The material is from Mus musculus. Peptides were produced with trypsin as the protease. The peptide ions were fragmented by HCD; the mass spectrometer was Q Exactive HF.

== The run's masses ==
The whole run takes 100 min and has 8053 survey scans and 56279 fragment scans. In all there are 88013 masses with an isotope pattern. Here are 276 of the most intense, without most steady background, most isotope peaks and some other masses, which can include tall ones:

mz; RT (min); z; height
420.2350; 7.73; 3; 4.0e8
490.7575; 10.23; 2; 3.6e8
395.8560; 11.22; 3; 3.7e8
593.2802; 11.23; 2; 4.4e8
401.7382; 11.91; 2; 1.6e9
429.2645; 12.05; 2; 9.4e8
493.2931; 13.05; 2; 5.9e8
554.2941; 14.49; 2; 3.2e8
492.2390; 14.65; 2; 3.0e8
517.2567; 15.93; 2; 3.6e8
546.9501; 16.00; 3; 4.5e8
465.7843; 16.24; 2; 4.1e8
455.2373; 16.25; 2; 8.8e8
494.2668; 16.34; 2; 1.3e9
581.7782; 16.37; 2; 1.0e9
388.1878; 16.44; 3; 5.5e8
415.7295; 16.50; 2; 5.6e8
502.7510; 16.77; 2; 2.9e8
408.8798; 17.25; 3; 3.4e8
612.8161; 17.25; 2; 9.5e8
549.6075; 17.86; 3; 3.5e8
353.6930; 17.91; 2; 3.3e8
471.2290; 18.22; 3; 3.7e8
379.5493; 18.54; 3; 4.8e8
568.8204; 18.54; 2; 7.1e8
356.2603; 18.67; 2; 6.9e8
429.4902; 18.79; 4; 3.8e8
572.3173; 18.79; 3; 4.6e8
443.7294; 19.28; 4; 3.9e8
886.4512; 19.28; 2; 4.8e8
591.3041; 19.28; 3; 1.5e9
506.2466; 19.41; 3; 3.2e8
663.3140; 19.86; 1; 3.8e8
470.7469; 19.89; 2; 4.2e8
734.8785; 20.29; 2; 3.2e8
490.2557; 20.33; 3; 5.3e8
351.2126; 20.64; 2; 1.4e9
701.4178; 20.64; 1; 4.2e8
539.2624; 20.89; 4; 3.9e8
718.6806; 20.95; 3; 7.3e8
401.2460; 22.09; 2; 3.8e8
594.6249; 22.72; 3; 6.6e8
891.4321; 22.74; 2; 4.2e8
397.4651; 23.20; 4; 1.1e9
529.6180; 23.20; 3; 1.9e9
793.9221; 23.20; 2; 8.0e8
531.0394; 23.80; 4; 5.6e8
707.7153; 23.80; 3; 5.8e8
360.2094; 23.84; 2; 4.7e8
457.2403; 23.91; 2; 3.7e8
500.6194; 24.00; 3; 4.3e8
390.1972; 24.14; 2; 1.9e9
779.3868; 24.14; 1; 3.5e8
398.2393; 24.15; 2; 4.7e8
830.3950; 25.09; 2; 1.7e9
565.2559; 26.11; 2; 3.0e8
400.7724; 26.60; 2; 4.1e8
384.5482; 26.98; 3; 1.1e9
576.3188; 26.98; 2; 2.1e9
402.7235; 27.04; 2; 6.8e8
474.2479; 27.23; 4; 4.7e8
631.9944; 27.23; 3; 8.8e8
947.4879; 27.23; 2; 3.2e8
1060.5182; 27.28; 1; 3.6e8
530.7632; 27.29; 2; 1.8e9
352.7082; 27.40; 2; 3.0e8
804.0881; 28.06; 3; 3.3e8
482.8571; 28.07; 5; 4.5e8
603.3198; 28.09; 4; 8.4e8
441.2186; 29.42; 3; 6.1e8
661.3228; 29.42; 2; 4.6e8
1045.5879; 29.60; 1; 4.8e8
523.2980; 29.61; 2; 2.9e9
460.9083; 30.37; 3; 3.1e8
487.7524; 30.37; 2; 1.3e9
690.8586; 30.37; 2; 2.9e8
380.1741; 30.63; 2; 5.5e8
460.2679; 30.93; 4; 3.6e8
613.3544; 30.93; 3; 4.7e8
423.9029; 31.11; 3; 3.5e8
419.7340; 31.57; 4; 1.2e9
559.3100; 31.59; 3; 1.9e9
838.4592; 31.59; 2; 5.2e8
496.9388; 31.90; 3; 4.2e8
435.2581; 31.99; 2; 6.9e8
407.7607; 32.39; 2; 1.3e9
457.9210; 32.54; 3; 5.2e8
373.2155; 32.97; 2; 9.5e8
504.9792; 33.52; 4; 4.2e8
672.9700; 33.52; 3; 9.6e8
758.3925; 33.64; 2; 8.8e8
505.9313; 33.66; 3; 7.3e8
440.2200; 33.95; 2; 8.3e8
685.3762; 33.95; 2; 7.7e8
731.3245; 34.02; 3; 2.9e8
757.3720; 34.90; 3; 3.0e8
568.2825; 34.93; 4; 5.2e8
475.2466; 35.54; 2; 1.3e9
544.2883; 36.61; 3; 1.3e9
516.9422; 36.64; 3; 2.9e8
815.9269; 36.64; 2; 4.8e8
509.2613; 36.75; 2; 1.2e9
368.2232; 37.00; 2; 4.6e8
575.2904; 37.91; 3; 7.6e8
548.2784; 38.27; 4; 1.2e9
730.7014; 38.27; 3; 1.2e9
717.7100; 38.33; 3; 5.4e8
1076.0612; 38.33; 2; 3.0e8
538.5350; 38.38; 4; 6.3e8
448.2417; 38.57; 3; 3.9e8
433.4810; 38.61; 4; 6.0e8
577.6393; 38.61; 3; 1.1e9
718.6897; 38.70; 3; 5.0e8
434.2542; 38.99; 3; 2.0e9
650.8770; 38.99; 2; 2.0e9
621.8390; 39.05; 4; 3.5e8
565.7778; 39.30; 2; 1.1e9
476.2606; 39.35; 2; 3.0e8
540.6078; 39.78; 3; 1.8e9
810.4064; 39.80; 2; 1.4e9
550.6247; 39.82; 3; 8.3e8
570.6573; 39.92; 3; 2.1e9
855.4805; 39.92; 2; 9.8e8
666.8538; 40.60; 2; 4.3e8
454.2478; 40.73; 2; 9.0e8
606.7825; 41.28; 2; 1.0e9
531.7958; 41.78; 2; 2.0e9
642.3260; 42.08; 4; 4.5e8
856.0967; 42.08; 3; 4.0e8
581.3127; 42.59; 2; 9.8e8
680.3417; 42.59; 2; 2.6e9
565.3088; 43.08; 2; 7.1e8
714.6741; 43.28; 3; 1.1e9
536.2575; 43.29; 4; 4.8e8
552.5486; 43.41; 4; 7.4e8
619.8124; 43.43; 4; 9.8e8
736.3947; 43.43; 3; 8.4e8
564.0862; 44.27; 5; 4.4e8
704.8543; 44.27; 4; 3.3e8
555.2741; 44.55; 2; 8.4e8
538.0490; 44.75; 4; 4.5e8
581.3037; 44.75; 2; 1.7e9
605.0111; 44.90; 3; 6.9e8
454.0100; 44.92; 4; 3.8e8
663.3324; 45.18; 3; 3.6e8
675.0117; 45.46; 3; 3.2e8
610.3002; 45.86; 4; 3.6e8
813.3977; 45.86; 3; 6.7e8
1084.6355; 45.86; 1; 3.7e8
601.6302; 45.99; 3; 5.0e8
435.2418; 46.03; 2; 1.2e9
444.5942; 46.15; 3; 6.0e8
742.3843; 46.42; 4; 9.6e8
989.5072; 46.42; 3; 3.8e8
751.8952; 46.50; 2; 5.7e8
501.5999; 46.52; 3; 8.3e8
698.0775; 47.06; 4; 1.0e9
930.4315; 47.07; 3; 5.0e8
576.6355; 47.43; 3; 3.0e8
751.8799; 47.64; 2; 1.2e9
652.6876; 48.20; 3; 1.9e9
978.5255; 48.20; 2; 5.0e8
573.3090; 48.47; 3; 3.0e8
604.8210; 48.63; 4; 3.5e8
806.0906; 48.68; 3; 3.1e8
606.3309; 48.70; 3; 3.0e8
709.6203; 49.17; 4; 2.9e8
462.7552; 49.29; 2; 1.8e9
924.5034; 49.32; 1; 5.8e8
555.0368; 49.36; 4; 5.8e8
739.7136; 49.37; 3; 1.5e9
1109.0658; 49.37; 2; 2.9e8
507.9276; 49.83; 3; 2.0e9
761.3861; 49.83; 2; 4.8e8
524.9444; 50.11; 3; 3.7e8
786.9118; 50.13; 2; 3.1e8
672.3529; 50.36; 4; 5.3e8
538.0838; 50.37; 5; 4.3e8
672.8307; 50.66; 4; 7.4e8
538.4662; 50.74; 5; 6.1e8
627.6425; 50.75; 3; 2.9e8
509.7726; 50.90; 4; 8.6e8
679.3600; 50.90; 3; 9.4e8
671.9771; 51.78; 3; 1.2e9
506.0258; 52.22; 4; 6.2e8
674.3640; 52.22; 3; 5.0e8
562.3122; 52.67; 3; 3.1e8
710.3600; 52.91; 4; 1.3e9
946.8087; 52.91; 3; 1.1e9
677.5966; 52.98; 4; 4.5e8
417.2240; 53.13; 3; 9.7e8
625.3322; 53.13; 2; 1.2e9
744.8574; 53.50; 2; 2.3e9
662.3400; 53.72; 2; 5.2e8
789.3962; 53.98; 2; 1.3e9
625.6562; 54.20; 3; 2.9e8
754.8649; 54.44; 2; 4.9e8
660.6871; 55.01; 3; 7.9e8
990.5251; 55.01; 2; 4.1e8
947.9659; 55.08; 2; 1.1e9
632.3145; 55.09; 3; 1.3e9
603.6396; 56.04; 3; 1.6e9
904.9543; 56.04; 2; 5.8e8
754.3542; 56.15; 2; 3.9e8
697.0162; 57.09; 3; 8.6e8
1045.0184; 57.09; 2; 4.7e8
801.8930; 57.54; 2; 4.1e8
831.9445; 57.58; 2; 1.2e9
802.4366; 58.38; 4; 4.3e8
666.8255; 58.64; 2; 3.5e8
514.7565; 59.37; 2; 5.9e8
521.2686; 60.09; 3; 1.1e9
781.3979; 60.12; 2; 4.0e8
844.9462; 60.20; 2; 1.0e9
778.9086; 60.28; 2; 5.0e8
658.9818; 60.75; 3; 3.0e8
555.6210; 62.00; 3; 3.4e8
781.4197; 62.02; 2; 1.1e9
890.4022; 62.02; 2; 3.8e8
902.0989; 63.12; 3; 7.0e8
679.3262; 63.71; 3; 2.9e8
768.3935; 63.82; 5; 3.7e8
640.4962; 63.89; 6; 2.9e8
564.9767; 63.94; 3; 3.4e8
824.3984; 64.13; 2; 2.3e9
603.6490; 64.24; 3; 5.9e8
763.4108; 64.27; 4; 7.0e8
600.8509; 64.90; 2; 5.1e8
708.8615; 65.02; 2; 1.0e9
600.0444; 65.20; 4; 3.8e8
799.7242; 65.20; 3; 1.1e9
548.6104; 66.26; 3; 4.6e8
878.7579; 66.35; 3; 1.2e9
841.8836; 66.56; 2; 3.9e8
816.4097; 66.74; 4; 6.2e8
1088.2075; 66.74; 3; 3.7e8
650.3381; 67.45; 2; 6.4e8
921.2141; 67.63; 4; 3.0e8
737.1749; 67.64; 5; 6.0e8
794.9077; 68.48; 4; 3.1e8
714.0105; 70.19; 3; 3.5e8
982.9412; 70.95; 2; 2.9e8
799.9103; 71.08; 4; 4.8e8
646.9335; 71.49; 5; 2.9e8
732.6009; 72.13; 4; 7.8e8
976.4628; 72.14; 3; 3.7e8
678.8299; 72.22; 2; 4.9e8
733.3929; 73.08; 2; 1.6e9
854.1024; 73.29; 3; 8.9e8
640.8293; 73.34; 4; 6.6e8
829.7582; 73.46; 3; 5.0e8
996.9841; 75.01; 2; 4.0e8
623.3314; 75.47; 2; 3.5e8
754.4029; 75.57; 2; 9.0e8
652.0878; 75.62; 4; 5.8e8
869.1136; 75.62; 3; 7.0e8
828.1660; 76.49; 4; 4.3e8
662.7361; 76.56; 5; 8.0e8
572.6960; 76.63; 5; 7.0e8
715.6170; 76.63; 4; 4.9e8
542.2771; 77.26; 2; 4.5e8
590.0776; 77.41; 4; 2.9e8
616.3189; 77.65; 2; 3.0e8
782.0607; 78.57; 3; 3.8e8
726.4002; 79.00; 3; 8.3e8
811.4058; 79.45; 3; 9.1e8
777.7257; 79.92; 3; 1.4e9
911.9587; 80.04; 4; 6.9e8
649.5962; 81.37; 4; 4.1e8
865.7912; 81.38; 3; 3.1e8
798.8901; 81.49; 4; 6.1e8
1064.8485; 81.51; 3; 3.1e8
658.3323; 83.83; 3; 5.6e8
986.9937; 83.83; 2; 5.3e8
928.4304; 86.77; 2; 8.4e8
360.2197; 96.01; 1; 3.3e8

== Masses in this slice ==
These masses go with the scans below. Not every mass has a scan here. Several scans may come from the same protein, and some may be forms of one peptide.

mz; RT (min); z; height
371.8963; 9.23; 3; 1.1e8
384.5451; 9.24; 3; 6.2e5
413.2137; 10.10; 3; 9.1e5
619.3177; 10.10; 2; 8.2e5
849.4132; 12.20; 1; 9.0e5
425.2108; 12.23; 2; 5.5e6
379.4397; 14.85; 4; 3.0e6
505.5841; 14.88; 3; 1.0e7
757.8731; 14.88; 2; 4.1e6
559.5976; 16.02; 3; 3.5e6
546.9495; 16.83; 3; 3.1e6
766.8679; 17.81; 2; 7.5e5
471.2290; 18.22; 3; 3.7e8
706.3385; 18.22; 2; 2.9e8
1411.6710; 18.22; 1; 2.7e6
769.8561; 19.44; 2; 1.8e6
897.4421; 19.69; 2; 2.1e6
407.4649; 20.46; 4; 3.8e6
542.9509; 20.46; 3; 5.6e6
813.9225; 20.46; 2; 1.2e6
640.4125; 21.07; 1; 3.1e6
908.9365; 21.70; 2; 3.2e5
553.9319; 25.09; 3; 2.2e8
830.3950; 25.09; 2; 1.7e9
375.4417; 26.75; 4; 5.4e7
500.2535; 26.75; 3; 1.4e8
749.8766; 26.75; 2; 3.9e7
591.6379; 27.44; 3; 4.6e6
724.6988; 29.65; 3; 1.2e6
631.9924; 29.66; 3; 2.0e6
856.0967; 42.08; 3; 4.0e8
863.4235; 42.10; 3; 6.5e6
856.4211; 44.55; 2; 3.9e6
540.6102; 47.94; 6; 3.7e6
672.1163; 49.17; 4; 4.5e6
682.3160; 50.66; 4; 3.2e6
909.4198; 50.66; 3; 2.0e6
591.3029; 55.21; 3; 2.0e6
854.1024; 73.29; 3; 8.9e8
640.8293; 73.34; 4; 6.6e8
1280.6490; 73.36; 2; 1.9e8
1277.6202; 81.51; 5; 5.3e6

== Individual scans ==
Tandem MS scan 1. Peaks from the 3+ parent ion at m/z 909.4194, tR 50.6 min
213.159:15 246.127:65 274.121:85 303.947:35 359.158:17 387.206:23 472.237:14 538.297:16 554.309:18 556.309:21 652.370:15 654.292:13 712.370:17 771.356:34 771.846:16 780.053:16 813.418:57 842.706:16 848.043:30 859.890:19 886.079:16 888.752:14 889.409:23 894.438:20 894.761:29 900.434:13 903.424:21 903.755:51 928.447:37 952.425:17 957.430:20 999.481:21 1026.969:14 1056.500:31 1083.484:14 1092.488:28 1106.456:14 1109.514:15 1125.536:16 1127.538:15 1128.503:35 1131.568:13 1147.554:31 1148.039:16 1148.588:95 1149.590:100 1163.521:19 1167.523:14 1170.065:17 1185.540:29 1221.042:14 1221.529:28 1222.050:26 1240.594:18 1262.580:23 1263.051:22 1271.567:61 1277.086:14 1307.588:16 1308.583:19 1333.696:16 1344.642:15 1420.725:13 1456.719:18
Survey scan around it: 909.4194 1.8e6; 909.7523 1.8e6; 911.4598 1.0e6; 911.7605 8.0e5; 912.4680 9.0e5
Interpreted peaks: 554.309 -> y4, 712.370 -> y6, 813.418 -> y7, 928.447 -> y8, 1056.500 -> y9, 1185.540 -> y10, 1026.969 -> y17++, 1092.488 -> y18++, 1163.521 -> y20++, 1221.042 -> y21++, 1271.567 -> y22++, 848.043 -> y22+++, 472.237 -> b5, 771.356 -> b14++, 957.430 -> b17++, 1167.523 -> y10-H2O, 1083.484 -> y18-H2O++, 1262.580 -> y22-H2O++, 1263.051 -> y22-NH3++, 903.424 -> precursor-H2O+++, 903.755 -> precursor-NH3+++, 274.121 -> internal-AAM, 359.158 -> internal-TDAA
Peptide call: AITDAAMMAEELKKEQDTSAHLER and a calcium ion in place of two protons (+37.947 Da), position not fixed by the fragments
P(correct): 0.90
From: Myosin-4 (Myh4, Q5SX39) (or a close relative)

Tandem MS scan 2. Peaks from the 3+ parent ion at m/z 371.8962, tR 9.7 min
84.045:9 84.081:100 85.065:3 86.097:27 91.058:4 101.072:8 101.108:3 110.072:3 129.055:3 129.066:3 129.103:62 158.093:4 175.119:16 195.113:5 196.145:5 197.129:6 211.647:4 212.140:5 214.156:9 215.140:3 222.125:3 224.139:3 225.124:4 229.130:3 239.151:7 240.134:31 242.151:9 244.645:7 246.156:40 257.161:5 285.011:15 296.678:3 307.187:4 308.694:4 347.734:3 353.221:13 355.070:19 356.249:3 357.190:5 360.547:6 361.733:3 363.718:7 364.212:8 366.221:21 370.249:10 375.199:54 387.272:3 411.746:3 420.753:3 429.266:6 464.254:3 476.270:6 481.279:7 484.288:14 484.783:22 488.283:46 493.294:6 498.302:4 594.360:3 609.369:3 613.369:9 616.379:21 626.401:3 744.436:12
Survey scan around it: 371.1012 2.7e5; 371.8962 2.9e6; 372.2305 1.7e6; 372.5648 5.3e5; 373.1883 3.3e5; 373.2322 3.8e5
Interpreted peaks: 175.119 -> y1, 246.156 -> y2, 375.199 -> y3, 488.283 -> y4, 244.645 -> y4++, 616.379 -> y5, 308.694 -> y5++, 744.436 -> y6, 429.266 -> y7++, 493.294 -> y8++, 257.161 -> b2, 370.249 -> b3, 498.302 -> b4, 626.401 -> b5, 158.093 -> y1-NH3, 229.130 -> y2-NH3, 357.190 -> y3-H2O, 363.718 -> y6-H2O++, 364.212 -> y6-NH3++, 420.753 -> y7-NH3++, 484.288 -> y8-H2O++, 484.783 -> y8-NH3++, 239.151 -> b2-H2O, 240.134 -> b2-NH3, 353.221 -> b3-NH3, 481.279 -> b4-NH3, 609.369 -> b5-NH3, 361.733 -> b6-NH3++, 101.108 -> a1, 366.221 -> precursor-NH3+++, 214.156 -> internal-QI-CO, 242.151 -> internal-QI, 84.045 -> immonium E-H2O, 84.081 -> immonium K-NH3, 86.097 -> immonium L/I, 101.072 -> immonium Q
Peptide call: KQIQKLEAR
P(correct): 0.50
Other possibilities: KQLQKLEAR 0.50
The sequence fits with Ile and with Leu.
From: Myosin-4 (Myh4, Q5SX39) (or a close relative)

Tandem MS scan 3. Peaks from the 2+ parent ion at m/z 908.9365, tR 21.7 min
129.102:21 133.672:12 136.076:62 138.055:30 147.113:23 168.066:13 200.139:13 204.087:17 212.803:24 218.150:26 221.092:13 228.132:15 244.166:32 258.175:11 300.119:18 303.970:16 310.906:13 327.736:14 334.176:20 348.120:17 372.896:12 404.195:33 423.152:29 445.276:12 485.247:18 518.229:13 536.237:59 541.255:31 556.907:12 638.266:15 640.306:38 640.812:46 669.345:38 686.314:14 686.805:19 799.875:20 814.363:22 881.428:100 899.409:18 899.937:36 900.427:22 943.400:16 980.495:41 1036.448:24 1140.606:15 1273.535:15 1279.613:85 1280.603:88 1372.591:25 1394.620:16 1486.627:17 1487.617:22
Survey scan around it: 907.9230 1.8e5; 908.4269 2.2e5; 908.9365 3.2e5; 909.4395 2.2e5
Interpreted peaks: 147.113 -> y1, 218.150 -> y2, 445.276 -> y4, 485.247 -> b4, 814.363 -> b7, 943.400 -> b8, 536.237 -> b9++, 1273.535 -> b11, 1372.591 -> b12, 686.805 -> b12++, 1486.627 -> b13, 129.102 -> y1-H2O, 200.139 -> y2-H2O, 899.937 -> precursor-H2O++, 900.427 -> precursor-NH3++
Peptide call: RQAEEAEEQSN[+0.9840]VNLAK
P(correct): 0.65
Other possibilities: RQAEEAEEQ[+0.9840]SNVNLAK 0.30
Localization is not certain.
From: Myosin-4 (Myh4, Q5SX39) (or a close relative)

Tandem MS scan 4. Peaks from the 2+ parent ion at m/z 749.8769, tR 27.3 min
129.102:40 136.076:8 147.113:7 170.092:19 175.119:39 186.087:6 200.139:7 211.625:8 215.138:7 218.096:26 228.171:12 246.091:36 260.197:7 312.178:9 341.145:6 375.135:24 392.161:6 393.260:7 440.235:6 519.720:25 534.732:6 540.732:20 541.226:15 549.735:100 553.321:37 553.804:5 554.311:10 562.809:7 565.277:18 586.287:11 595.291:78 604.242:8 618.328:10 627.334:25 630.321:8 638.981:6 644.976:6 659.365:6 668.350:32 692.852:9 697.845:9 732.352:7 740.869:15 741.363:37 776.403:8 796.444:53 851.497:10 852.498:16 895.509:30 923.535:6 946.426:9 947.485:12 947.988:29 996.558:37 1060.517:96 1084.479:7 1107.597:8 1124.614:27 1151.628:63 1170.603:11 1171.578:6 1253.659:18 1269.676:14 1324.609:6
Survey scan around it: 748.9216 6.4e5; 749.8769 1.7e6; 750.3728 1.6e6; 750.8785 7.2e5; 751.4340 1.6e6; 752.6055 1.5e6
Interpreted peaks: 175.119 -> y1, 312.178 -> y2, 440.235 -> y3, 553.321 -> y4, 668.350 -> y5, 796.444 -> y6, 895.509 -> y7, 996.558 -> y8, 1124.614 -> y9, 562.809 -> y9++, 1253.659 -> y10, 627.334 -> y10++, 692.852 -> y11++, 246.091 -> b2, 375.135 -> b3, 604.242 -> b5, 946.426 -> b8, 1107.597 -> y9-NH3, 553.804 -> y9-H2O++, 618.328 -> y10-H2O++, 218.096 -> a2, 740.869 -> precursor-H2O++, 741.363 -> precursor-NH3++, 228.171 -> internal-VK
Peptide call: NMEQTVKDLQHR
P(correct): 0.99
From: Myosin-4 (Myh4, Q5SX39) (or a close relative)

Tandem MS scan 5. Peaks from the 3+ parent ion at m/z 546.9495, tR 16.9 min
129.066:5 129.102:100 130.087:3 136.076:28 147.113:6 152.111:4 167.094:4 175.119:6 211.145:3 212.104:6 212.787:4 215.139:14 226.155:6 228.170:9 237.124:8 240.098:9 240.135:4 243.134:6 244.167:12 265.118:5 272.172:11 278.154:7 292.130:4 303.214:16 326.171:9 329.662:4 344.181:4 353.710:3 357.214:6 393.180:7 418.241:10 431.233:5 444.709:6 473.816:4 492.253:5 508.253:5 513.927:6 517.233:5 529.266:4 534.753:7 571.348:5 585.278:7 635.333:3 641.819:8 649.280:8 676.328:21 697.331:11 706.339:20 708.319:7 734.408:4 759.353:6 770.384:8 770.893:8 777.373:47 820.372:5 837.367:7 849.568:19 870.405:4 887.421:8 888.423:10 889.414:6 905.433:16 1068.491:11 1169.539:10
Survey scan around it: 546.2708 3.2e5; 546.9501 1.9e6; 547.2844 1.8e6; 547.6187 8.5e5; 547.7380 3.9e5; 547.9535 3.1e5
Interpreted peaks: 147.113 -> y1, 303.214 -> y2, 152.111 -> y2++, 418.241 -> y3, 676.328 -> y5, 777.373 -> y6, 905.433 -> y7, 1068.491 -> y8, 534.753 -> y8++, 1169.539 -> y9, 585.278 -> y9++, 641.819 -> y10++, 706.339 -> y11++, 770.384 -> y12++, 513.927 -> y12+++, 228.170 -> b2, 357.214 -> b3, 571.348 -> b5, 734.408 -> b6, 129.102 -> y1-H2O, 130.087 -> y1-NH3, 529.266 -> y4-H2O, 329.662 -> y5-H2O++, 759.353 -> y6-H2O, 887.421 -> y7-H2O, 444.709 -> y7-NH3++, 697.331 -> y11-H2O++, 211.145 -> b2-NH3, 215.139 -> internal-LT, 237.124 -> internal-TY-CO, 243.134 -> internal-EL, 265.118 -> internal-TY, 292.130 -> internal-YQ, 326.171 -> internal-ELT-H2O, 344.181 -> internal-ELT, 393.180 -> internal-TYQ, 136.076 -> immonium Y, 770.893 -> y12++ iso1
Peptide call: VKELTYQTEEDRK
P(correct): 0.99
From: Myosin-4 (Myh4, Q5SX39) (or a close relative)

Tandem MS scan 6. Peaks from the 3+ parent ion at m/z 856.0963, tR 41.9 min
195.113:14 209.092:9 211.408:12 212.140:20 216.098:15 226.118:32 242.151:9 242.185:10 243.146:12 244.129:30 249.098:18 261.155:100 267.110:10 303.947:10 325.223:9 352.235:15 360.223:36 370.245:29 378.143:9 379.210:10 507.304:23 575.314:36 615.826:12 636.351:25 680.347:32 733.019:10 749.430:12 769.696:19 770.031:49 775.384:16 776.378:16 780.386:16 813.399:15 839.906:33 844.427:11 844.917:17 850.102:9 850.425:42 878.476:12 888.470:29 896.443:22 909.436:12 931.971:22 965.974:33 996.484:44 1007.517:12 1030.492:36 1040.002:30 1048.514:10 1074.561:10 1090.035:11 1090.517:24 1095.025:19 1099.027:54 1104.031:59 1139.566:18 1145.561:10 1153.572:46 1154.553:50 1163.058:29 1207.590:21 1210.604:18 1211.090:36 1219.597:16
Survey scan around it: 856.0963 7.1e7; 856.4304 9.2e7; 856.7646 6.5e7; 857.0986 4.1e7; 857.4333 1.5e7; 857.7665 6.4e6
Interpreted peaks: 261.155 -> y2, 360.223 -> y3, 575.314 -> y5, 775.384 -> y7, 888.470 -> y8, 1074.561 -> y10, 615.826 -> y11++, 680.347 -> y12++, 780.386 -> y14++, 844.917 -> y15++, 909.436 -> y16++, 965.974 -> y17++, 1030.492 -> y18++, 1099.027 -> y19++, 733.019 -> y19+++, 1163.058 -> y20++, 1219.597 -> y21++, 813.399 -> y21+++, 242.185 -> b2, 370.245 -> b3, 507.304 -> b4, 636.351 -> b5, 749.430 -> b6, 878.476 -> b7, 1007.517 -> b8, 1207.590 -> b10, 839.906 -> b14++, 896.443 -> b15++, 931.971 -> b16++, 996.484 -> b17++, 1040.002 -> b18++, 1104.031 -> b19++, 1153.572 -> b20++, 1210.604 -> b21++, 243.146 -> y2-H2O, 244.129 -> y2-NH3, 1090.035 -> y19-H2O++, 1090.517 -> y19-NH3++, 1154.553 -> y20-NH3++, 1211.090 -> y21-NH3++, 352.235 -> b3-H2O, 1095.025 -> b19-H2O++, 850.102 -> precursor-H2O+++, 850.425 -> precursor-NH3+++, 216.098 -> internal-SQ, 242.151 -> internal-IQ, 249.098 -> internal-HE-H2O, 267.110 -> internal-HE, 379.210 -> internal-IQH
Peptide call: KIQHELEEAEERADIAESQVNK
P(correct): 0.50
Other possibilities: KLQHELEEAEERADIAESQVNK 0.50
The sequence fits with Ile and with Leu.
From: Myosin-4 (Myh4, Q5SX39) (or a close relative)

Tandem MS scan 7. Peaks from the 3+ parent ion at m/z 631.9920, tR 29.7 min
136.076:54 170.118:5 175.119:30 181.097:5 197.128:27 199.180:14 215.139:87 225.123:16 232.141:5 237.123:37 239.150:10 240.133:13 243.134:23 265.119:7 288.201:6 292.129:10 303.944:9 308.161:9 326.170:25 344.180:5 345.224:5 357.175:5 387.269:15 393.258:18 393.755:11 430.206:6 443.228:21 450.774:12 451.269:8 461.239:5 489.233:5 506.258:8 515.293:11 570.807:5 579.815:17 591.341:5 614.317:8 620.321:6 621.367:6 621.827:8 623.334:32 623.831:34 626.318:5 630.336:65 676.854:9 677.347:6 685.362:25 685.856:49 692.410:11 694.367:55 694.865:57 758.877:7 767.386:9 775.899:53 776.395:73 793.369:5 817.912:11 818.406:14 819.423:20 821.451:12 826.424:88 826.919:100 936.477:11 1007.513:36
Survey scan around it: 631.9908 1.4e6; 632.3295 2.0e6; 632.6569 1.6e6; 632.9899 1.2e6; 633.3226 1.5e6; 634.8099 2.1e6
Interpreted peaks: 175.119 -> y1, 288.201 -> y2, 387.269 -> y3, 393.258 -> y6++, 450.774 -> y7++, 515.293 -> y8++, 579.815 -> y9++, 630.336 -> y10++, 694.367 -> y11++, 775.899 -> y12++, 826.424 -> y13++, 243.134 -> b2, 344.180 -> b3, 570.807 -> y9-H2O++, 621.827 -> y10-NH3++, 685.362 -> y11-H2O++, 685.856 -> y11-NH3++, 767.386 -> y12-NH3++, 817.912 -> y13-NH3++, 225.123 -> b2-H2O, 326.170 -> b3-H2O, 489.233 -> b4-H2O, 215.139 -> a2, 626.318 -> precursor-NH3+++, 237.123 -> internal-TY-CO, 265.119 -> internal-TY, 292.129 -> internal-YQ, 506.258 -> internal-LTYQ, 136.076 -> immonium Y, 694.865 -> y11++ iso1, 776.395 -> y12++ iso1, 818.406 -> y13-NH3++ iso1, 826.919 -> y13++ iso1
Peptide call: ELTYQTEEDRKNVLR
P(correct): 0.99
From: Myosin-4 (Myh4, Q5SX39) (or a close relative)

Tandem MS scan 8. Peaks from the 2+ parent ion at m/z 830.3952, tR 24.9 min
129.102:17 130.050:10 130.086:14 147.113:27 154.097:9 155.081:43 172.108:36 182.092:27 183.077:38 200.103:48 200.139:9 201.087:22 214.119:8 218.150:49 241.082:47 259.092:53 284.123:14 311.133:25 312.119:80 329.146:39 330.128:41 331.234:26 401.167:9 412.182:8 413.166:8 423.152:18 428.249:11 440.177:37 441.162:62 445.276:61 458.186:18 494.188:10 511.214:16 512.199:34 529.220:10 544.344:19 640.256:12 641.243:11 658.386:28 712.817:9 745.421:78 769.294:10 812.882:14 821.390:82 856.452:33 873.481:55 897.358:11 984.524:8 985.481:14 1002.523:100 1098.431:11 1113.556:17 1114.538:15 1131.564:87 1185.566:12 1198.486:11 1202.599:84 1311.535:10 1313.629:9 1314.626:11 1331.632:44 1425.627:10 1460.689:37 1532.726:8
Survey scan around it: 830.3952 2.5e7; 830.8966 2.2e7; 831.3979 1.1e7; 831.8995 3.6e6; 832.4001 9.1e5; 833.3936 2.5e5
Interpreted peaks: 147.113 -> y1, 218.150 -> y2, 331.234 -> y3, 445.276 -> y4, 544.344 -> y5, 658.386 -> y6, 745.421 -> y7, 873.481 -> y8, 1002.523 -> y9, 1131.564 -> y10, 1202.599 -> y11, 1331.632 -> y12, 1460.689 -> y13, 200.103 -> b2, 329.146 -> b3, 458.186 -> b4, 529.220 -> b5, 129.102 -> y1-H2O, 130.086 -> y1-NH3, 200.139 -> y2-H2O, 428.249 -> y4-NH3, 856.452 -> y8-NH3, 985.481 -> y9-NH3, 1113.556 -> y10-H2O, 1114.538 -> y10-NH3, 1185.566 -> y11-NH3, 1313.629 -> y12-H2O, 1314.626 -> y12-NH3, 182.092 -> b2-H2O, 183.077 -> b2-NH3, 311.133 -> b3-H2O, 312.119 -> b3-NH3, 440.177 -> b4-H2O, 441.162 -> b4-NH3, 511.214 -> b5-H2O, 512.199 -> b5-NH3, 640.256 -> b6-H2O, 641.243 -> b6-NH3, 769.294 -> b7-H2O, 897.358 -> b8-H2O, 1098.431 -> b10-H2O, 1198.486 -> b11-NH3, 1311.535 -> b12-H2O, 1425.627 -> b13-NH3, 172.108 -> a2, 821.390 -> precursor-H2O++, 201.087 -> internal-AE, 214.119 -> internal-NV, 241.082 -> internal-EE-H2O, 259.092 -> internal-EE, 330.128 -> internal-AEE, 401.167 -> internal-AEEA
Peptide call: QAEEAEEQSNVNLAK
P(correct): 0.99
From: Myosin-4 (Myh4, Q5SX39) (or a close relative)

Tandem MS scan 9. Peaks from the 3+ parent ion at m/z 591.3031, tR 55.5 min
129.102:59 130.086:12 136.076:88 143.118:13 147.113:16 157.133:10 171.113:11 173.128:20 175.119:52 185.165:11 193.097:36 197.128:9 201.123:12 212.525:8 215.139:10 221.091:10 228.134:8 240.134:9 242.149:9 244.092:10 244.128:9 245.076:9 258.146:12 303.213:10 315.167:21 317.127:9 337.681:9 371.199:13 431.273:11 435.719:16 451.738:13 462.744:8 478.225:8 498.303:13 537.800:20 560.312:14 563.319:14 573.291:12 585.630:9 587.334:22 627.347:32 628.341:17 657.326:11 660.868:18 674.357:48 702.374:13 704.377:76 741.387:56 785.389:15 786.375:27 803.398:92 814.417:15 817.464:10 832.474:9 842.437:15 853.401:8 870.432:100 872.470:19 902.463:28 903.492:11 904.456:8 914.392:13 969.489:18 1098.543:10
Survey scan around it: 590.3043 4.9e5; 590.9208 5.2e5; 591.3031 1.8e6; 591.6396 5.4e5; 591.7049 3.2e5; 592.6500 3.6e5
Interpreted peaks: 175.119 -> y1, 303.213 -> y2, 431.273 -> y3, 560.312 -> y4, 674.357 -> y5, 337.681 -> y5++, 803.398 -> y6, 902.463 -> y7, 451.738 -> y7++, 498.303 -> b4, 627.347 -> b5, 741.387 -> b6, 371.199 -> b6++, 870.432 -> b7, 435.719 -> b7++, 969.489 -> b8, 1098.543 -> b9, 657.326 -> y5-NH3, 785.389 -> y6-H2O, 786.375 -> y6-NH3, 853.401 -> b7-NH3, 842.437 -> a7, 585.630 -> precursor-NH3+++, 244.092 -> internal-EN
Peptide call: VRELENEVENEQKR
P(correct): 0.99
From: Myosin-4 (Myh4, Q5SX39)

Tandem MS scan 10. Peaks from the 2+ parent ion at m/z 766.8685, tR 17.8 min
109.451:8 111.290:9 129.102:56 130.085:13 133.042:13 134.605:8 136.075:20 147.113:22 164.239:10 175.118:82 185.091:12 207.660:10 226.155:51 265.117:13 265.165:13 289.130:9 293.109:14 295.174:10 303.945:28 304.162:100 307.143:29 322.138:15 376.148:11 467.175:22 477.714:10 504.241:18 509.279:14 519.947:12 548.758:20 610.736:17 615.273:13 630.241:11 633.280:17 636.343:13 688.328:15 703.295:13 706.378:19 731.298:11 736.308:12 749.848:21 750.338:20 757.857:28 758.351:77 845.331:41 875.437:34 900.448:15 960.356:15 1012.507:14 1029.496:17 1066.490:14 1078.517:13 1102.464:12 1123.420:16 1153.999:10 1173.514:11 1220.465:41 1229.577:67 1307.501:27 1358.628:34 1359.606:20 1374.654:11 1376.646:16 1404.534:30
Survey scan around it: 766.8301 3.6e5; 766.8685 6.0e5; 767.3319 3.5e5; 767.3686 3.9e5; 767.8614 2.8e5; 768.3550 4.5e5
Interpreted peaks: 175.118 -> y1, 304.162 -> y2, 504.241 -> y4, 633.280 -> y5, 636.343 -> b5, 900.448 -> b7, 1029.496 -> b8, 1229.577 -> b10, 1358.628 -> b11, 615.273 -> y5-H2O, 757.857 -> precursor-H2O++, 758.351 -> precursor-NH3++
Peptide call: KIQHELEEAEER + a sodium ion in place of a proton (+21.982 Da) (site open)
P(correct): 0.20
Other possibilities: KLQHELEEAEER plus a sodium ion in place of a proton (+21.982 Da), site not determined 0.20
The sequence fits with Ile and with Leu.
From: Myosin-4 (Myh4, Q5SX39) (or a close relative), if the peptide is right

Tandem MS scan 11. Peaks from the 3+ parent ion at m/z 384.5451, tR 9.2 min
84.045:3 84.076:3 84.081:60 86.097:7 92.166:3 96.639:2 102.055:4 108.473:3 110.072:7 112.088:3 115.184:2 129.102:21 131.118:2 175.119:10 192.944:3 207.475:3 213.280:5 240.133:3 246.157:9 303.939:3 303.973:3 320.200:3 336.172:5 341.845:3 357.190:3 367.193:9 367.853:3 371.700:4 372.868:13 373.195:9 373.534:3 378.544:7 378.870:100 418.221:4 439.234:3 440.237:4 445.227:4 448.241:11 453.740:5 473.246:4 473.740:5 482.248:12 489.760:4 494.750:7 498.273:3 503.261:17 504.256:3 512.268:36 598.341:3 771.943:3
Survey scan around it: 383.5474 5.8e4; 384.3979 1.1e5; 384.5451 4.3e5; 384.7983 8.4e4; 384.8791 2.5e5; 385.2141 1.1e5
Interpreted peaks: 175.119 -> y1, 246.157 -> y2, 448.241 -> y7++, 512.268 -> y8++, 341.845 -> y8+++, 453.740 -> b7++, 439.234 -> y7-H2O++, 503.261 -> y8-H2O++, 240.133 -> b2-NH3, 445.227 -> b7-NH3++, 378.544 -> precursor-H2O+++, 378.870 -> precursor-NH3+++, 84.045 -> immonium Q-NH3, 84.081 -> immonium K-NH3, 86.097 -> immonium L/I, 112.088 -> immonium R-NH3
Peptide call: KQIQKLEAR, carrying a calcium ion in place of two protons (+37.947 Da) at an undetermined site
P(correct): 0.45
Other possibilities: KQLQKLEAR + a calcium ion in place of two protons (+37.947 Da) (site open) 0.45
The sequence fits with Ile and with Leu.
From: Myosin-4 (Myh4, Q5SX39) (or a close relative)

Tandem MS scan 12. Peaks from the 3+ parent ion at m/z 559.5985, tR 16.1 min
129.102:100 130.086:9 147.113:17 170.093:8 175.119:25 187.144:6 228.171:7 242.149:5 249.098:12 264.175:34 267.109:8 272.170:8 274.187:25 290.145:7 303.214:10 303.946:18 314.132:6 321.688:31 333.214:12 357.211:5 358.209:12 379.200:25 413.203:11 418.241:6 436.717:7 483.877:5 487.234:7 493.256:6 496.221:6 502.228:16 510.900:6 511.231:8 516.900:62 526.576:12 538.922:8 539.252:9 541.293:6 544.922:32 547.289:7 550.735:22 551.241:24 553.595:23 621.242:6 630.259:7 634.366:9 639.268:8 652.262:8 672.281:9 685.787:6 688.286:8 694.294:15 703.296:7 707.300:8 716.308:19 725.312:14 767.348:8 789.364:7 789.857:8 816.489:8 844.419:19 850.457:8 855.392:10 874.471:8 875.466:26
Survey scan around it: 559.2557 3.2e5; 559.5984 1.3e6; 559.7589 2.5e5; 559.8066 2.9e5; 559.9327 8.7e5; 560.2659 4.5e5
Interpreted peaks: 147.113 -> y1, 303.214 -> y2, 418.241 -> y3, 547.289 -> y4, 725.312 -> y11++, 483.877 -> y11+++, 789.364 -> y12++, 526.576 -> y12+++, 228.171 -> b2, 357.211 -> b3, 129.102 -> y1-H2O, 130.086 -> y1-NH3, 716.308 -> y11-H2O++, 553.595 -> precursor-H2O+++
Peptide call: VKELTYQTEEDRK and a calcium ion in place of two protons (+37.947 Da), position not fixed by the fragments
P(correct): 0.40
From: Myosin-4 (Myh4, Q5SX39) (or a close relative), if the peptide is right

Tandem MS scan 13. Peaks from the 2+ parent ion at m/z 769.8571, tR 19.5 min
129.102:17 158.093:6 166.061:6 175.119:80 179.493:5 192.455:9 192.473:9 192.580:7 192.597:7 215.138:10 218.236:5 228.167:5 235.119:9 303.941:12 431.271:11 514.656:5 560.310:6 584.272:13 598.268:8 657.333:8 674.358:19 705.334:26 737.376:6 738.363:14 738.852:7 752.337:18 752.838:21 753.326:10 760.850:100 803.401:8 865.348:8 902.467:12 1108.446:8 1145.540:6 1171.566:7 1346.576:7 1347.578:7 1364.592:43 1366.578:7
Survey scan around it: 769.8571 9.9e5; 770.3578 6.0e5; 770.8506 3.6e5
Compared with scan 9, this peptide measures about 233.19 Da lighter. The peaks in common include that scan's y1, y3, y4, y5, y6 and y7. Shifted by that mass: that scan's b9 to 865.348 (b7 here).
Interpreted peaks: 175.119 -> y1, 431.271 -> y3, 560.310 -> y4, 674.358 -> y5, 803.401 -> y6, 902.467 -> y7, 1145.540 -> y9, 865.348 -> b7, 1108.446 -> b9, 1364.592 -> b11, 158.093 -> y1-NH3, 657.333 -> y5-NH3, 1346.576 -> b11-H2O, 1347.578 -> b11-NH3, 760.850 -> precursor-H2O++
Peptide call: ELENEVENEQKR with a sodium ion in place of a proton (+21.982 Da); the site is not settled
P(correct): 0.90
From: Myosin-4 (Myh4, Q5SX39)

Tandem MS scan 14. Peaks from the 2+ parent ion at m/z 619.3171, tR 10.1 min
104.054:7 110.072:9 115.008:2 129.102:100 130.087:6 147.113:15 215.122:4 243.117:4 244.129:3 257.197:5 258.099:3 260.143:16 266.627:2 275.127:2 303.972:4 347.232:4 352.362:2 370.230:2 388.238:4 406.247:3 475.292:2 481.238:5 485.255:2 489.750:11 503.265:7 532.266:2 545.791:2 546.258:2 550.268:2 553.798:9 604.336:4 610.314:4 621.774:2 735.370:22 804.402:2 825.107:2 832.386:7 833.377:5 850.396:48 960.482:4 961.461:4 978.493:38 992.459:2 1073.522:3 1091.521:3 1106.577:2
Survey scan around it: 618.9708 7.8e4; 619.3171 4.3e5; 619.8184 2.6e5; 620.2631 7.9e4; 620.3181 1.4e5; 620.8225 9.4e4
Interpreted peaks: 147.113 -> y1, 347.232 -> y3, 475.292 -> y4, 604.336 -> y5, 735.370 -> y6, 850.396 -> y7, 978.493 -> y8, 489.750 -> y8++, 1106.577 -> y9, 553.798 -> y9++, 260.143 -> b2, 388.238 -> b3, 503.265 -> b4, 992.459 -> b8, 1091.521 -> b9, 129.102 -> y1-H2O, 130.087 -> y1-NH3, 832.386 -> y7-H2O, 833.377 -> y7-NH3, 960.482 -> y8-H2O, 961.461 -> y8-NH3, 481.238 -> y8-NH3++, 243.117 -> b2-NH3, 370.230 -> b3-H2O, 485.255 -> b4-H2O, 1073.522 -> b9-H2O, 610.314 -> precursor-H2O++, 244.129 -> internal-KN[+0.9840], 257.197 -> internal-KK, 104.054 -> immonium M
Peptide call: MKKN[+0.9840]MEQTVK
P(correct): 0.99
From: Myosin-4 (Myh4, Q5SX39) (or a close relative)

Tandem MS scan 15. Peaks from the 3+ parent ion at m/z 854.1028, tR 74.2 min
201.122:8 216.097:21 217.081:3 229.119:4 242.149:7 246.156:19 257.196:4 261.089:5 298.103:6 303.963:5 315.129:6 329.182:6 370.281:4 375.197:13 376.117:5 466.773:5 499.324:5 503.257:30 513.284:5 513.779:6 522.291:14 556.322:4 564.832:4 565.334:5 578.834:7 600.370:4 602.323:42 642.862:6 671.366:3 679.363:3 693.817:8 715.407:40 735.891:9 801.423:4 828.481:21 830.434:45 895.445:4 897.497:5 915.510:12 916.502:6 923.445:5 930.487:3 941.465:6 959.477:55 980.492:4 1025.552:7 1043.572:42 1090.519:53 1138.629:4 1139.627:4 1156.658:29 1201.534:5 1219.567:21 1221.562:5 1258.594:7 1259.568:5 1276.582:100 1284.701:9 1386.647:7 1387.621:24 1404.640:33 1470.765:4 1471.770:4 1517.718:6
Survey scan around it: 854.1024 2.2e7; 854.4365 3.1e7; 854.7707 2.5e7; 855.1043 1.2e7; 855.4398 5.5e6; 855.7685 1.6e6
Interpreted peaks: 246.156 -> y2, 375.197 -> y3, 503.257 -> y4, 602.323 -> y5, 830.434 -> y7, 959.477 -> y8, 1090.519 -> y9, 1219.567 -> y10, 1276.582 -> y11, 1404.640 -> y12, 1517.718 -> y13, 257.196 -> b2, 370.281 -> b3, 499.324 -> b4, 600.370 -> b5, 715.407 -> b6, 828.481 -> b7, 915.510 -> b8, 1043.572 -> b9, 522.291 -> b9++, 1156.658 -> b10, 578.834 -> b10++, 1284.701 -> b11, 642.862 -> b11++, 671.366 -> b12++, 1470.765 -> b13, 735.891 -> b13++, 801.423 -> b14++, 923.445 -> b16++, 941.465 -> y8-H2O, 1201.534 -> y10-H2O, 1259.568 -> y11-NH3, 1386.647 -> y12-H2O, 1387.621 -> y12-NH3, 693.817 -> y12-H2O++, 897.497 -> b8-H2O, 1025.552 -> b9-H2O, 513.284 -> b9-H2O++, 513.779 -> b9-NH3++, 1138.629 -> b10-H2O, 1139.627 -> b10-NH3, 201.122 -> internal-IS, 216.097 -> internal-SQ, 217.081 -> internal-TD, 229.119 -> internal-DI, 242.149 -> internal-QI, 261.089 -> internal-EM, 315.129 -> internal-QGE, 329.182 -> internal-ISQ, 376.117 -> internal-MED, 1471.770 -> b13 iso1
Peptide call: KKLETDISQIQGEMEDIVQEAR
P(correct): 0.99
From: Myosin-4 (Myh4, Q5SX39) (or a close relative)

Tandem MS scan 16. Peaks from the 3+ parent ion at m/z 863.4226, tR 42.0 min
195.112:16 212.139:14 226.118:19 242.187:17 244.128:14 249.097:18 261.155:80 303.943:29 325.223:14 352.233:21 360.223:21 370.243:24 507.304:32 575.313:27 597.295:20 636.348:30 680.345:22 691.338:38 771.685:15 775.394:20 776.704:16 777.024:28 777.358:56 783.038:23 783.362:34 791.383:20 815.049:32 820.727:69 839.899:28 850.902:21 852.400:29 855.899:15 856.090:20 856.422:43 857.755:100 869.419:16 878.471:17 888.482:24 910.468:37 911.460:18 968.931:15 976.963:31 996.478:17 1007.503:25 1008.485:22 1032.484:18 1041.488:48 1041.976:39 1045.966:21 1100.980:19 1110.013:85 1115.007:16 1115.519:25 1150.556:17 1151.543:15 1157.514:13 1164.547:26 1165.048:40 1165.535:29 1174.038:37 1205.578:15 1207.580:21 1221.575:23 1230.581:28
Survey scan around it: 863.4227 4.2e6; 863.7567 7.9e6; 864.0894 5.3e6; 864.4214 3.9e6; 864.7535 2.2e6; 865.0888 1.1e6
Interpreted peaks: 261.155 -> y2, 360.223 -> y3, 575.313 -> y5, 775.394 -> y7, 888.482 -> y8, 691.338 -> y12++, 791.383 -> y14++, 855.899 -> y15++, 976.963 -> y17++, 1041.488 -> y18++, 1110.013 -> y19++, 1174.038 -> y20++, 1230.581 -> y21++, 820.727 -> y21+++, 242.187 -> b2, 370.243 -> b3, 507.304 -> b4, 636.348 -> b5, 878.471 -> b7, 1007.503 -> b8, 1207.580 -> b10, 850.902 -> b14++, 1115.007 -> b19++, 1164.547 -> b20++, 1221.575 -> b21++, 244.128 -> y2-NH3, 1032.484 -> y18-H2O++, 1165.048 -> y20-H2O++, 1165.535 -> y20-NH3++, 352.233 -> b3-H2O, 1041.976 -> b18-H2O++, 857.755 -> precursor-NH3+++
Peptide call: KIQHELEEAEERADIAESQVNK and a sodium ion in place of a proton (+21.982 Da), position not fixed by the fragments
P(correct): 0.45
Other possibilities: KLQHELEEAEERADIAESQVNK + a sodium ion in place of a proton (+21.982 Da) (site open) 0.45
The sequence fits with Ile and with Leu.
From: Myosin-4 (Myh4, Q5SX39) (or a close relative)

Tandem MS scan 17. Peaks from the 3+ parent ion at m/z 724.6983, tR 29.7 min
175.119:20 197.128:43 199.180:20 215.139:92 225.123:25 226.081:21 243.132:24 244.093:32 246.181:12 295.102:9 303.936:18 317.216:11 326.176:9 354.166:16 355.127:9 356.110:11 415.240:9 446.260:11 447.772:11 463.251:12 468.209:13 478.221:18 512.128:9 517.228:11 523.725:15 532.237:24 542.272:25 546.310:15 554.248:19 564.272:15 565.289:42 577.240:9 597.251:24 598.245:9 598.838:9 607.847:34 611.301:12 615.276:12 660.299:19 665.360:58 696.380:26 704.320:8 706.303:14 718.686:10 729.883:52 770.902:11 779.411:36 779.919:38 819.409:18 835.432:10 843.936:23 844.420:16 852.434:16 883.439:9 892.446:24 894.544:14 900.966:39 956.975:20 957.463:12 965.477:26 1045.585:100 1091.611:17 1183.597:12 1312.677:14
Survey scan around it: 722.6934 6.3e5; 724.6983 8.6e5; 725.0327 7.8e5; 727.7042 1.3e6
Interpreted peaks: 246.181 -> y2, 317.216 -> y3, 446.260 -> y4, 415.240 -> y7++, 607.847 -> y10++, 665.360 -> y11++, 729.883 -> y12++, 779.411 -> y13++, 843.936 -> y14++, 900.966 -> y15++, 965.477 -> y16++, 243.132 -> b2, 598.838 -> y10-H2O++, 1312.677 -> y11-NH3, 770.902 -> y13-NH3++, 835.432 -> y14-NH3++, 892.446 -> y15-NH3++, 956.975 -> y16-NH3++, 225.123 -> b2-H2O, 354.166 -> b3-H2O, 468.209 -> b4-H2O, 597.251 -> b5-H2O, 598.245 -> b5-NH3, 215.139 -> a2, 718.686 -> precursor-H2O+++, 226.081 -> internal-EN-H2O, 244.093 -> internal-EN, 779.919 -> y13++ iso1
Peptide call: ELENEVEN[+0.9840]EQKRNIEAVK
P(correct): 0.80
Other possibilities: ELENEVENEQKRN[+0.9840]IEAVK 0.10; ELENEVENEQ[+0.9840]KRNIEAVK 0.05
Localization is not certain.
From: Myosin-4 (Myh4, Q5SX39)

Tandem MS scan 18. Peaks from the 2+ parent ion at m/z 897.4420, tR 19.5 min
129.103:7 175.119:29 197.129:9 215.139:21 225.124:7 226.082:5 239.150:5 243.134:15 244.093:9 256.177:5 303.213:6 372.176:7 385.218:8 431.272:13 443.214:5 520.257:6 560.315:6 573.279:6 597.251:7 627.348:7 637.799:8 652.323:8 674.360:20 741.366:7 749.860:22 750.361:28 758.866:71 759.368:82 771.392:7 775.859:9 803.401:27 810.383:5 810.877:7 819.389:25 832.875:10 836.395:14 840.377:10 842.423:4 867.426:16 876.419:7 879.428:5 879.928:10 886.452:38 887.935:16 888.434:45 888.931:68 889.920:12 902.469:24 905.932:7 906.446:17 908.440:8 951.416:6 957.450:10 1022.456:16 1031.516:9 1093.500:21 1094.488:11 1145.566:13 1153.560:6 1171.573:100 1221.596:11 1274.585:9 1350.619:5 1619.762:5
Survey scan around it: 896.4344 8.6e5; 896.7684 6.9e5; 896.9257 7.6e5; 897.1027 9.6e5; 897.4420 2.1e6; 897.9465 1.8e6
Interpreted peaks: no ion series assigned
Peptide call: unknown

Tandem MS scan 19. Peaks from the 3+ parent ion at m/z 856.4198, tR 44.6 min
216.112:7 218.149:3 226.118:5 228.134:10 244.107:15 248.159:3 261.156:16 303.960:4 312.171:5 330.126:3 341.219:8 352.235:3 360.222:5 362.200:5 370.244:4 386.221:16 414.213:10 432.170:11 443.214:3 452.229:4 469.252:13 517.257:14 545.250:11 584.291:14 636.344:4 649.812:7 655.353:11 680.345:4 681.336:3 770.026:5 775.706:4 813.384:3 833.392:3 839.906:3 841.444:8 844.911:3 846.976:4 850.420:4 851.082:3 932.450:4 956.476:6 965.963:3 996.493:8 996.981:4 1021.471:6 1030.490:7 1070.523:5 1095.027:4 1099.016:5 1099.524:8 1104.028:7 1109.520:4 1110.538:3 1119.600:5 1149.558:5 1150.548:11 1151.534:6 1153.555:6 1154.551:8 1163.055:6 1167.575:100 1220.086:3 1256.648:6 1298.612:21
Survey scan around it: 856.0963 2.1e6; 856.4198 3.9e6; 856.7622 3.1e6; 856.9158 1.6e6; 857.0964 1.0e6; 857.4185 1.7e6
Interpreted peaks: 261.156 -> y2, 360.222 -> y3, 680.345 -> y12++, 844.911 -> y15++, 965.963 -> y17++, 1030.490 -> y18++, 1099.016 -> y19++, 1163.055 -> y20++, 775.706 -> y20+++, 370.244 -> b3, 636.344 -> b5, 839.906 -> b14++, 996.493 -> b17++, 1104.028 -> b19++, 1153.555 -> b20++, 1021.471 -> y18-H2O++, 1154.551 -> y20-NH3++, 352.235 -> b3-H2O, 1095.027 -> b19-H2O++, 850.420 -> precursor-NH3+++, 330.126 -> internal-EEA, 443.214 -> internal-LEEA, 1099.524 -> y19++ iso1
Peptide call: KIQHELEEAEERADIAESQVNK isolated at M+1
P(correct): 0.90
From: Myosin-4 (Myh4, Q5SX39) (or a close relative)

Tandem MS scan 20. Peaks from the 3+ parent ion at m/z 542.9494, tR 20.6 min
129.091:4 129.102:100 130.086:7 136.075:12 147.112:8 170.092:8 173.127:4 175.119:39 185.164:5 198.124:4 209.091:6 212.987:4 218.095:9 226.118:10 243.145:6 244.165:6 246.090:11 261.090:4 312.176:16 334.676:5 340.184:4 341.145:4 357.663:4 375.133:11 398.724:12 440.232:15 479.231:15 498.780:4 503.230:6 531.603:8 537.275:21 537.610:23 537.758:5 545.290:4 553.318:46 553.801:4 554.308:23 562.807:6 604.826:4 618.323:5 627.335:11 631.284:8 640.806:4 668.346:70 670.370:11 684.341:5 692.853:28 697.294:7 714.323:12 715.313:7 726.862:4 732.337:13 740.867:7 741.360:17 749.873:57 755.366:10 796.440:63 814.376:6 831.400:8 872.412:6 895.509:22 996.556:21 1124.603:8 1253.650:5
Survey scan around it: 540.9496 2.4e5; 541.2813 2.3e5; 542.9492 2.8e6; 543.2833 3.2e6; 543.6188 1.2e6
Compared with scan 4, this peptide measures about 128.09 Da heavier. The peaks in common include scan 4's y6, y7, y8, y9, y9++, y10, y10++ and y11++. Moved by the same mass: scan 4's b3 to 503.230 (b4 here), b5 to 732.337 (b6 here).
Interpreted peaks: 175.119 -> y1, 312.176 -> y2, 440.232 -> y3, 553.318 -> y4, 668.346 -> y5, 334.676 -> y5++, 796.440 -> y6, 398.724 -> y6++, 895.509 -> y7, 996.556 -> y8, 498.780 -> y8++, 1124.603 -> y9, 562.807 -> y9++, 1253.650 -> y10, 627.335 -> y10++, 692.853 -> y11++, 749.873 -> y12++, 243.145 -> b2, 503.230 -> b4, 631.284 -> b5, 732.337 -> b6, 831.400 -> b7, 537.758 -> b9++, 726.862 -> b12++, 553.801 -> y9-H2O++, 618.323 -> y10-H2O++, 684.341 -> y11-NH3++, 740.867 -> y12-H2O++, 741.360 -> y12-NH3++, 226.118 -> b2-NH3, 714.323 -> b6-H2O, 715.313 -> b6-NH3, 357.663 -> b6-H2O++, 814.376 -> b7-NH3, 537.275 -> precursor-NH3+++, 218.095 -> internal-NM-CO, 246.090 -> internal-NM, 261.090 -> internal-ME, 375.133 -> internal-NME, 537.610 -> precursor-NH3+++ iso1
Peptide call: KNMEQTVKDLQHR
P(correct): 0.99
From: Myosin-4 (Myh4, Q5SX39) (or a close relative)

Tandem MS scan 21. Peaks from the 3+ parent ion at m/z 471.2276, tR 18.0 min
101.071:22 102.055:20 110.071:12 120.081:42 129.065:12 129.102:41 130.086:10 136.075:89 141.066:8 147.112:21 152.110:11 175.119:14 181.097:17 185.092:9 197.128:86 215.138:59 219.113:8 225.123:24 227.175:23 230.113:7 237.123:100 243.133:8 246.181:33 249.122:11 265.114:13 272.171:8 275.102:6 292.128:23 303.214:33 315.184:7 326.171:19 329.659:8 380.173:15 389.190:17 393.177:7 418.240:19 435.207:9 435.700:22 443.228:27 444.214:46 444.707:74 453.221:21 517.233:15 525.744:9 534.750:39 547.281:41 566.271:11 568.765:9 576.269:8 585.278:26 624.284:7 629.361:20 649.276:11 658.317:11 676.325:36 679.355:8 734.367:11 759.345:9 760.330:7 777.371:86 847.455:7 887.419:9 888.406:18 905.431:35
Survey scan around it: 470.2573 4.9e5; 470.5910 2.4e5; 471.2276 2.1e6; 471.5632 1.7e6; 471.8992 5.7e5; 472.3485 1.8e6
Compared with scan 5, this peptide measures about 227.17 Da lighter. Recurring here: scan 5's y2, y2++, y3, y5, y6, y7, y8++ and y9++.
Interpreted peaks: 147.112 -> y1, 303.214 -> y2, 152.110 -> y2++, 418.240 -> y3, 547.281 -> y4, 676.325 -> y5, 777.371 -> y6, 389.190 -> y6++, 905.431 -> y7, 453.221 -> y7++, 534.750 -> y8++, 585.278 -> y9++, 243.133 -> b2, 129.102 -> y1-H2O, 130.086 -> y1-NH3, 658.317 -> y5-H2O, 329.659 -> y5-H2O++, 887.419 -> y7-H2O, 888.406 -> y7-NH3, 444.214 -> y7-H2O++, 444.707 -> y7-NH3++, 525.744 -> y8-H2O++, 576.269 -> y9-H2O++, 225.123 -> b2-H2O, 326.171 -> b3-H2O, 624.284 -> b10-H2O++, 102.055 -> a1, 215.138 -> a2, 230.113 -> internal-QT, 292.128 -> internal-YQ, 393.177 -> internal-TYQ, 101.071 -> immonium Q, 136.075 -> immonium Y
Peptide call: ELTYQTEEDRK
P(correct): 0.99
From: Myosin-4 (Myh4, Q5SX39) (or a close relative)

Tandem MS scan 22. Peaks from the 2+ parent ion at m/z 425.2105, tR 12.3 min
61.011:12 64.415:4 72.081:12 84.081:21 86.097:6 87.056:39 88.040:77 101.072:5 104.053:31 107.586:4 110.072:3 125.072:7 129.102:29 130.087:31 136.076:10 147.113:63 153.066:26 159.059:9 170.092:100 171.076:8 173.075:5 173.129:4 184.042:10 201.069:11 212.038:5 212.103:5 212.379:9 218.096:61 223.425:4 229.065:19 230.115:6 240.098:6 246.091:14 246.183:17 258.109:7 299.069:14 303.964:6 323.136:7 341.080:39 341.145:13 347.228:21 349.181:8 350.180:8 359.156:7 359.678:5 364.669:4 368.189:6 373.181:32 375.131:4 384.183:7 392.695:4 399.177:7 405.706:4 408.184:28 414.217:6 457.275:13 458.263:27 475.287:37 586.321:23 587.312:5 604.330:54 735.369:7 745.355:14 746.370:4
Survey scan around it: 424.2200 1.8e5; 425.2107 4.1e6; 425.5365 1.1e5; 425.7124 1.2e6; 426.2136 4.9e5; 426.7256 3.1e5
Compared with scan 4, the neutral mass is about 649.33 Da lighter. Recurring here: scan 4's b2 and b3. Moved by the same mass: that scan's y6 to 147.113 (y1 here), y7 to 246.183 (y2 here), y8 to 347.228 (y3 here), y9 to 475.287 (y4 here), y10 to 604.330 (y5 here).
Interpreted peaks: 147.113 -> y1, 246.183 -> y2, 347.228 -> y3, 475.287 -> y4, 604.330 -> y5, 735.369 -> y6, 368.189 -> y6++, 246.091 -> b2, 375.131 -> b3, 129.102 -> y1-H2O, 130.087 -> y1-NH3, 457.275 -> y4-H2O, 458.263 -> y4-NH3, 586.321 -> y5-H2O, 359.678 -> y6-NH3++, 229.065 -> b2-NH3, 87.056 -> a1, 218.096 -> a2, 212.103 -> internal-QT-H2O, 230.115 -> internal-QT, 240.098 -> internal-EQ-H2O, 258.109 -> internal-EQ, 341.145 -> internal-EQT-H2O, 359.156 -> internal-EQT, 72.081 -> immonium V, 84.081 -> immonium K-NH3, 101.072 -> immonium Q, 104.053 -> immonium M
Peptide call: NMEQTVK
P(correct): 0.99
From: Myosin-4 (Myh4, Q5SX39) (or a close relative)

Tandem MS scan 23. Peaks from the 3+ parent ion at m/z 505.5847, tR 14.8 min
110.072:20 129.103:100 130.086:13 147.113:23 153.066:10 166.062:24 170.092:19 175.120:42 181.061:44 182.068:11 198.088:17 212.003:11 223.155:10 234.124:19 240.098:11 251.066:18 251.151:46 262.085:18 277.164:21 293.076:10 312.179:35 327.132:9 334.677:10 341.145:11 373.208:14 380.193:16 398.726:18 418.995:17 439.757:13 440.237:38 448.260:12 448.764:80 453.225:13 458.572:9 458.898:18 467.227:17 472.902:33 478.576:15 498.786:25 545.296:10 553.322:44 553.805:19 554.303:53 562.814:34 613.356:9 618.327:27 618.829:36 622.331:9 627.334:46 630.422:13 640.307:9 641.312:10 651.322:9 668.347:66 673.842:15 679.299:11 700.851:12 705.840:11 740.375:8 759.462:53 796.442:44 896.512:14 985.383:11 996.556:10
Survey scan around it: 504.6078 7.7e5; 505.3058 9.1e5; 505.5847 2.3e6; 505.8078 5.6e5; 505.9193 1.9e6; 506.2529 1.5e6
Relative to scan 4, this peptide measures about 15.99 Da heavier. The peaks in common include scan 4's y2, y3, y4, y5, y6, y8, y9++ and y10++. Moved by the same mass, divided by the ion's charge: that scan's b2 to 262.085, y11++ to 700.851.
Interpreted peaks: 175.120 -> y1, 312.179 -> y2, 440.237 -> y3, 553.322 -> y4, 277.164 -> y4++, 668.347 -> y5, 334.677 -> y5++, 796.442 -> y6, 398.726 -> y6++, 448.260 -> y7++, 996.556 -> y8, 498.786 -> y8++, 562.814 -> y9++, 627.334 -> y10++, 700.851 -> y11++, 262.085 -> b2, 651.322 -> y5-NH3, 553.805 -> y9-H2O++, 554.303 -> y9-NH3++, 618.327 -> y10-H2O++, 198.088 -> b2-CH4SO, 327.132 -> b3-CH4SO, 110.072 -> immonium H, 618.829 -> y10-H2O++ iso1
Peptide call: NM[+15.9949]EQTVKDLQHR
P(correct): 0.99
From: Myosin-4 (Myh4, Q5SX39) (or a close relative)

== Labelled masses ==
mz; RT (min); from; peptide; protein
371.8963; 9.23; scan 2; KQIQKLEAR (I or L uncertain); Myh4 (or a close relative)
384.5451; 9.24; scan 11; KQIQKLEAR with a calcium ion in place of two protons (+37.947 Da); the site is not settled (I or L uncertain); Myh4 (or a close relative)
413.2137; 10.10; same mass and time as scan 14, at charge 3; MKKN[+0.9840]MEQTVK; Myh4 (or a close relative)
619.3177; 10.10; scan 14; MKKN[+0.9840]MEQTVK; Myh4 (or a close relative)
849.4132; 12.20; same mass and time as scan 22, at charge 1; NMEQTVK; Myh4 (or a close relative)
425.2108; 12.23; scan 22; NMEQTVK; Myh4 (or a close relative)
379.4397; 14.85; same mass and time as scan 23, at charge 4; NM[+15.9949]EQTVKDLQHR; Myh4 (or a close relative)
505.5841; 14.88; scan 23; NM[+15.9949]EQTVKDLQHR; Myh4 (or a close relative)
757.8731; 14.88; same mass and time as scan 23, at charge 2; NM[+15.9949]EQTVKDLQHR; Myh4 (or a close relative)
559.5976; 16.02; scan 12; VKELTYQTEEDRK with a calcium ion in place of two protons (+37.947 Da); the site is not settled (only a guess); Myh4 (or a close relative), if the peptide is right
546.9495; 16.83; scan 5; VKELTYQTEEDRK; Myh4 (or a close relative)
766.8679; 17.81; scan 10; KIQHELEEAEER and a sodium ion in place of a proton (+21.982 Da), position not fixed by the fragments (only a guess); Myh4 (or a close relative), if the peptide is right
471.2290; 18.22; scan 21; ELTYQTEEDRK; Myh4 (or a close relative)
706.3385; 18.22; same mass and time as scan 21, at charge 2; ELTYQTEEDRK; Myh4 (or a close relative)
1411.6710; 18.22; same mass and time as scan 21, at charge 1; ELTYQTEEDRK; Myh4 (or a close relative)
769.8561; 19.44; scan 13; ELENEVENEQKR plus a sodium ion in place of a proton (+21.982 Da), site not determined; Myh4
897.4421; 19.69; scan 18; unknown; -
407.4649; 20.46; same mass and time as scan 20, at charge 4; KNMEQTVKDLQHR; Myh4 (or a close relative)
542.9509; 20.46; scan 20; KNMEQTVKDLQHR; Myh4 (or a close relative)
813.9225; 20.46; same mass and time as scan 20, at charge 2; KNMEQTVKDLQHR; Myh4 (or a close relative)
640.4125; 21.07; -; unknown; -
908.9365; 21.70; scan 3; RQAEEAEEQSN[+0.9840]VNLAK (site uncertain); Myh4 (or a close relative)
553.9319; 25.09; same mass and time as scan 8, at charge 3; QAEEAEEQSNVNLAK; Myh4 (or a close relative)
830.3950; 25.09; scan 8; QAEEAEEQSNVNLAK; Myh4 (or a close relative)
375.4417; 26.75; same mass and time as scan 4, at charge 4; NMEQTVKDLQHR; Myh4 (or a close relative)
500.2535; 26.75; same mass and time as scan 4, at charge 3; NMEQTVKDLQHR; Myh4 (or a close relative)
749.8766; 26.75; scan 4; NMEQTVKDLQHR; Myh4 (or a close relative)
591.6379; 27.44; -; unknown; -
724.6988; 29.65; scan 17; ELENEVEN[+0.9840]EQKRNIEAVK (site uncertain); Myh4
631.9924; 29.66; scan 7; ELTYQTEEDRKNVLR; Myh4 (or a close relative)
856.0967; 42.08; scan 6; KIQHELEEAEERADIAESQVNK (I or L uncertain); Myh4 (or a close relative)
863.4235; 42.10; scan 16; KIQHELEEAEERADIAESQVNK plus a sodium ion in place of a proton (+21.982 Da), site not determined (I or L uncertain); Myh4 (or a close relative)
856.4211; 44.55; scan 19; KIQHELEEAEERADIAESQVNK isolated at M+1; Myh4 (or a close relative)
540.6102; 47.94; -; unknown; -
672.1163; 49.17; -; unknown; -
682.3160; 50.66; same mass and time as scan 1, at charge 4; AITDAAMMAEELKKEQDTSAHLER plus a calcium ion in place of two protons (+37.947 Da), site not determined; Myh4 (or a close relative)
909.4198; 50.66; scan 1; AITDAAMMAEELKKEQDTSAHLER with a calcium ion in place of two protons (+37.947 Da) (unlocalised); Myh4 (or a close relative)
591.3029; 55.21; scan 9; VRELENEVENEQKR; Myh4
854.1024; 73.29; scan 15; KKLETDISQIQGEMEDIVQEAR; Myh4 (or a close relative)
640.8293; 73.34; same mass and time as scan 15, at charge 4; KKLETDISQIQGEMEDIVQEAR; Myh4 (or a close relative)
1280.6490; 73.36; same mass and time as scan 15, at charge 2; KKLETDISQIQGEMEDIVQEAR; Myh4 (or a close relative)
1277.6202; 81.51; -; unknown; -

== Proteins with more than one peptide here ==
- Scans 1, 2, 3, 4, 5, 6, 7, 8, 9, 11, 13, 14, 15, 16, 17, 19, 20, 21, 22 and 23: 16 peptides of Myosin-4 (Myh4, Q5SX39). These scans cover residues 1732-1753, 1762-1800, 1814-1842, 1851-1867, 1884-1899 and 1902-1923 of its 1939 residues. 13 of the peptides could also come from a close relative. Scans 10 and 12 may belong here too.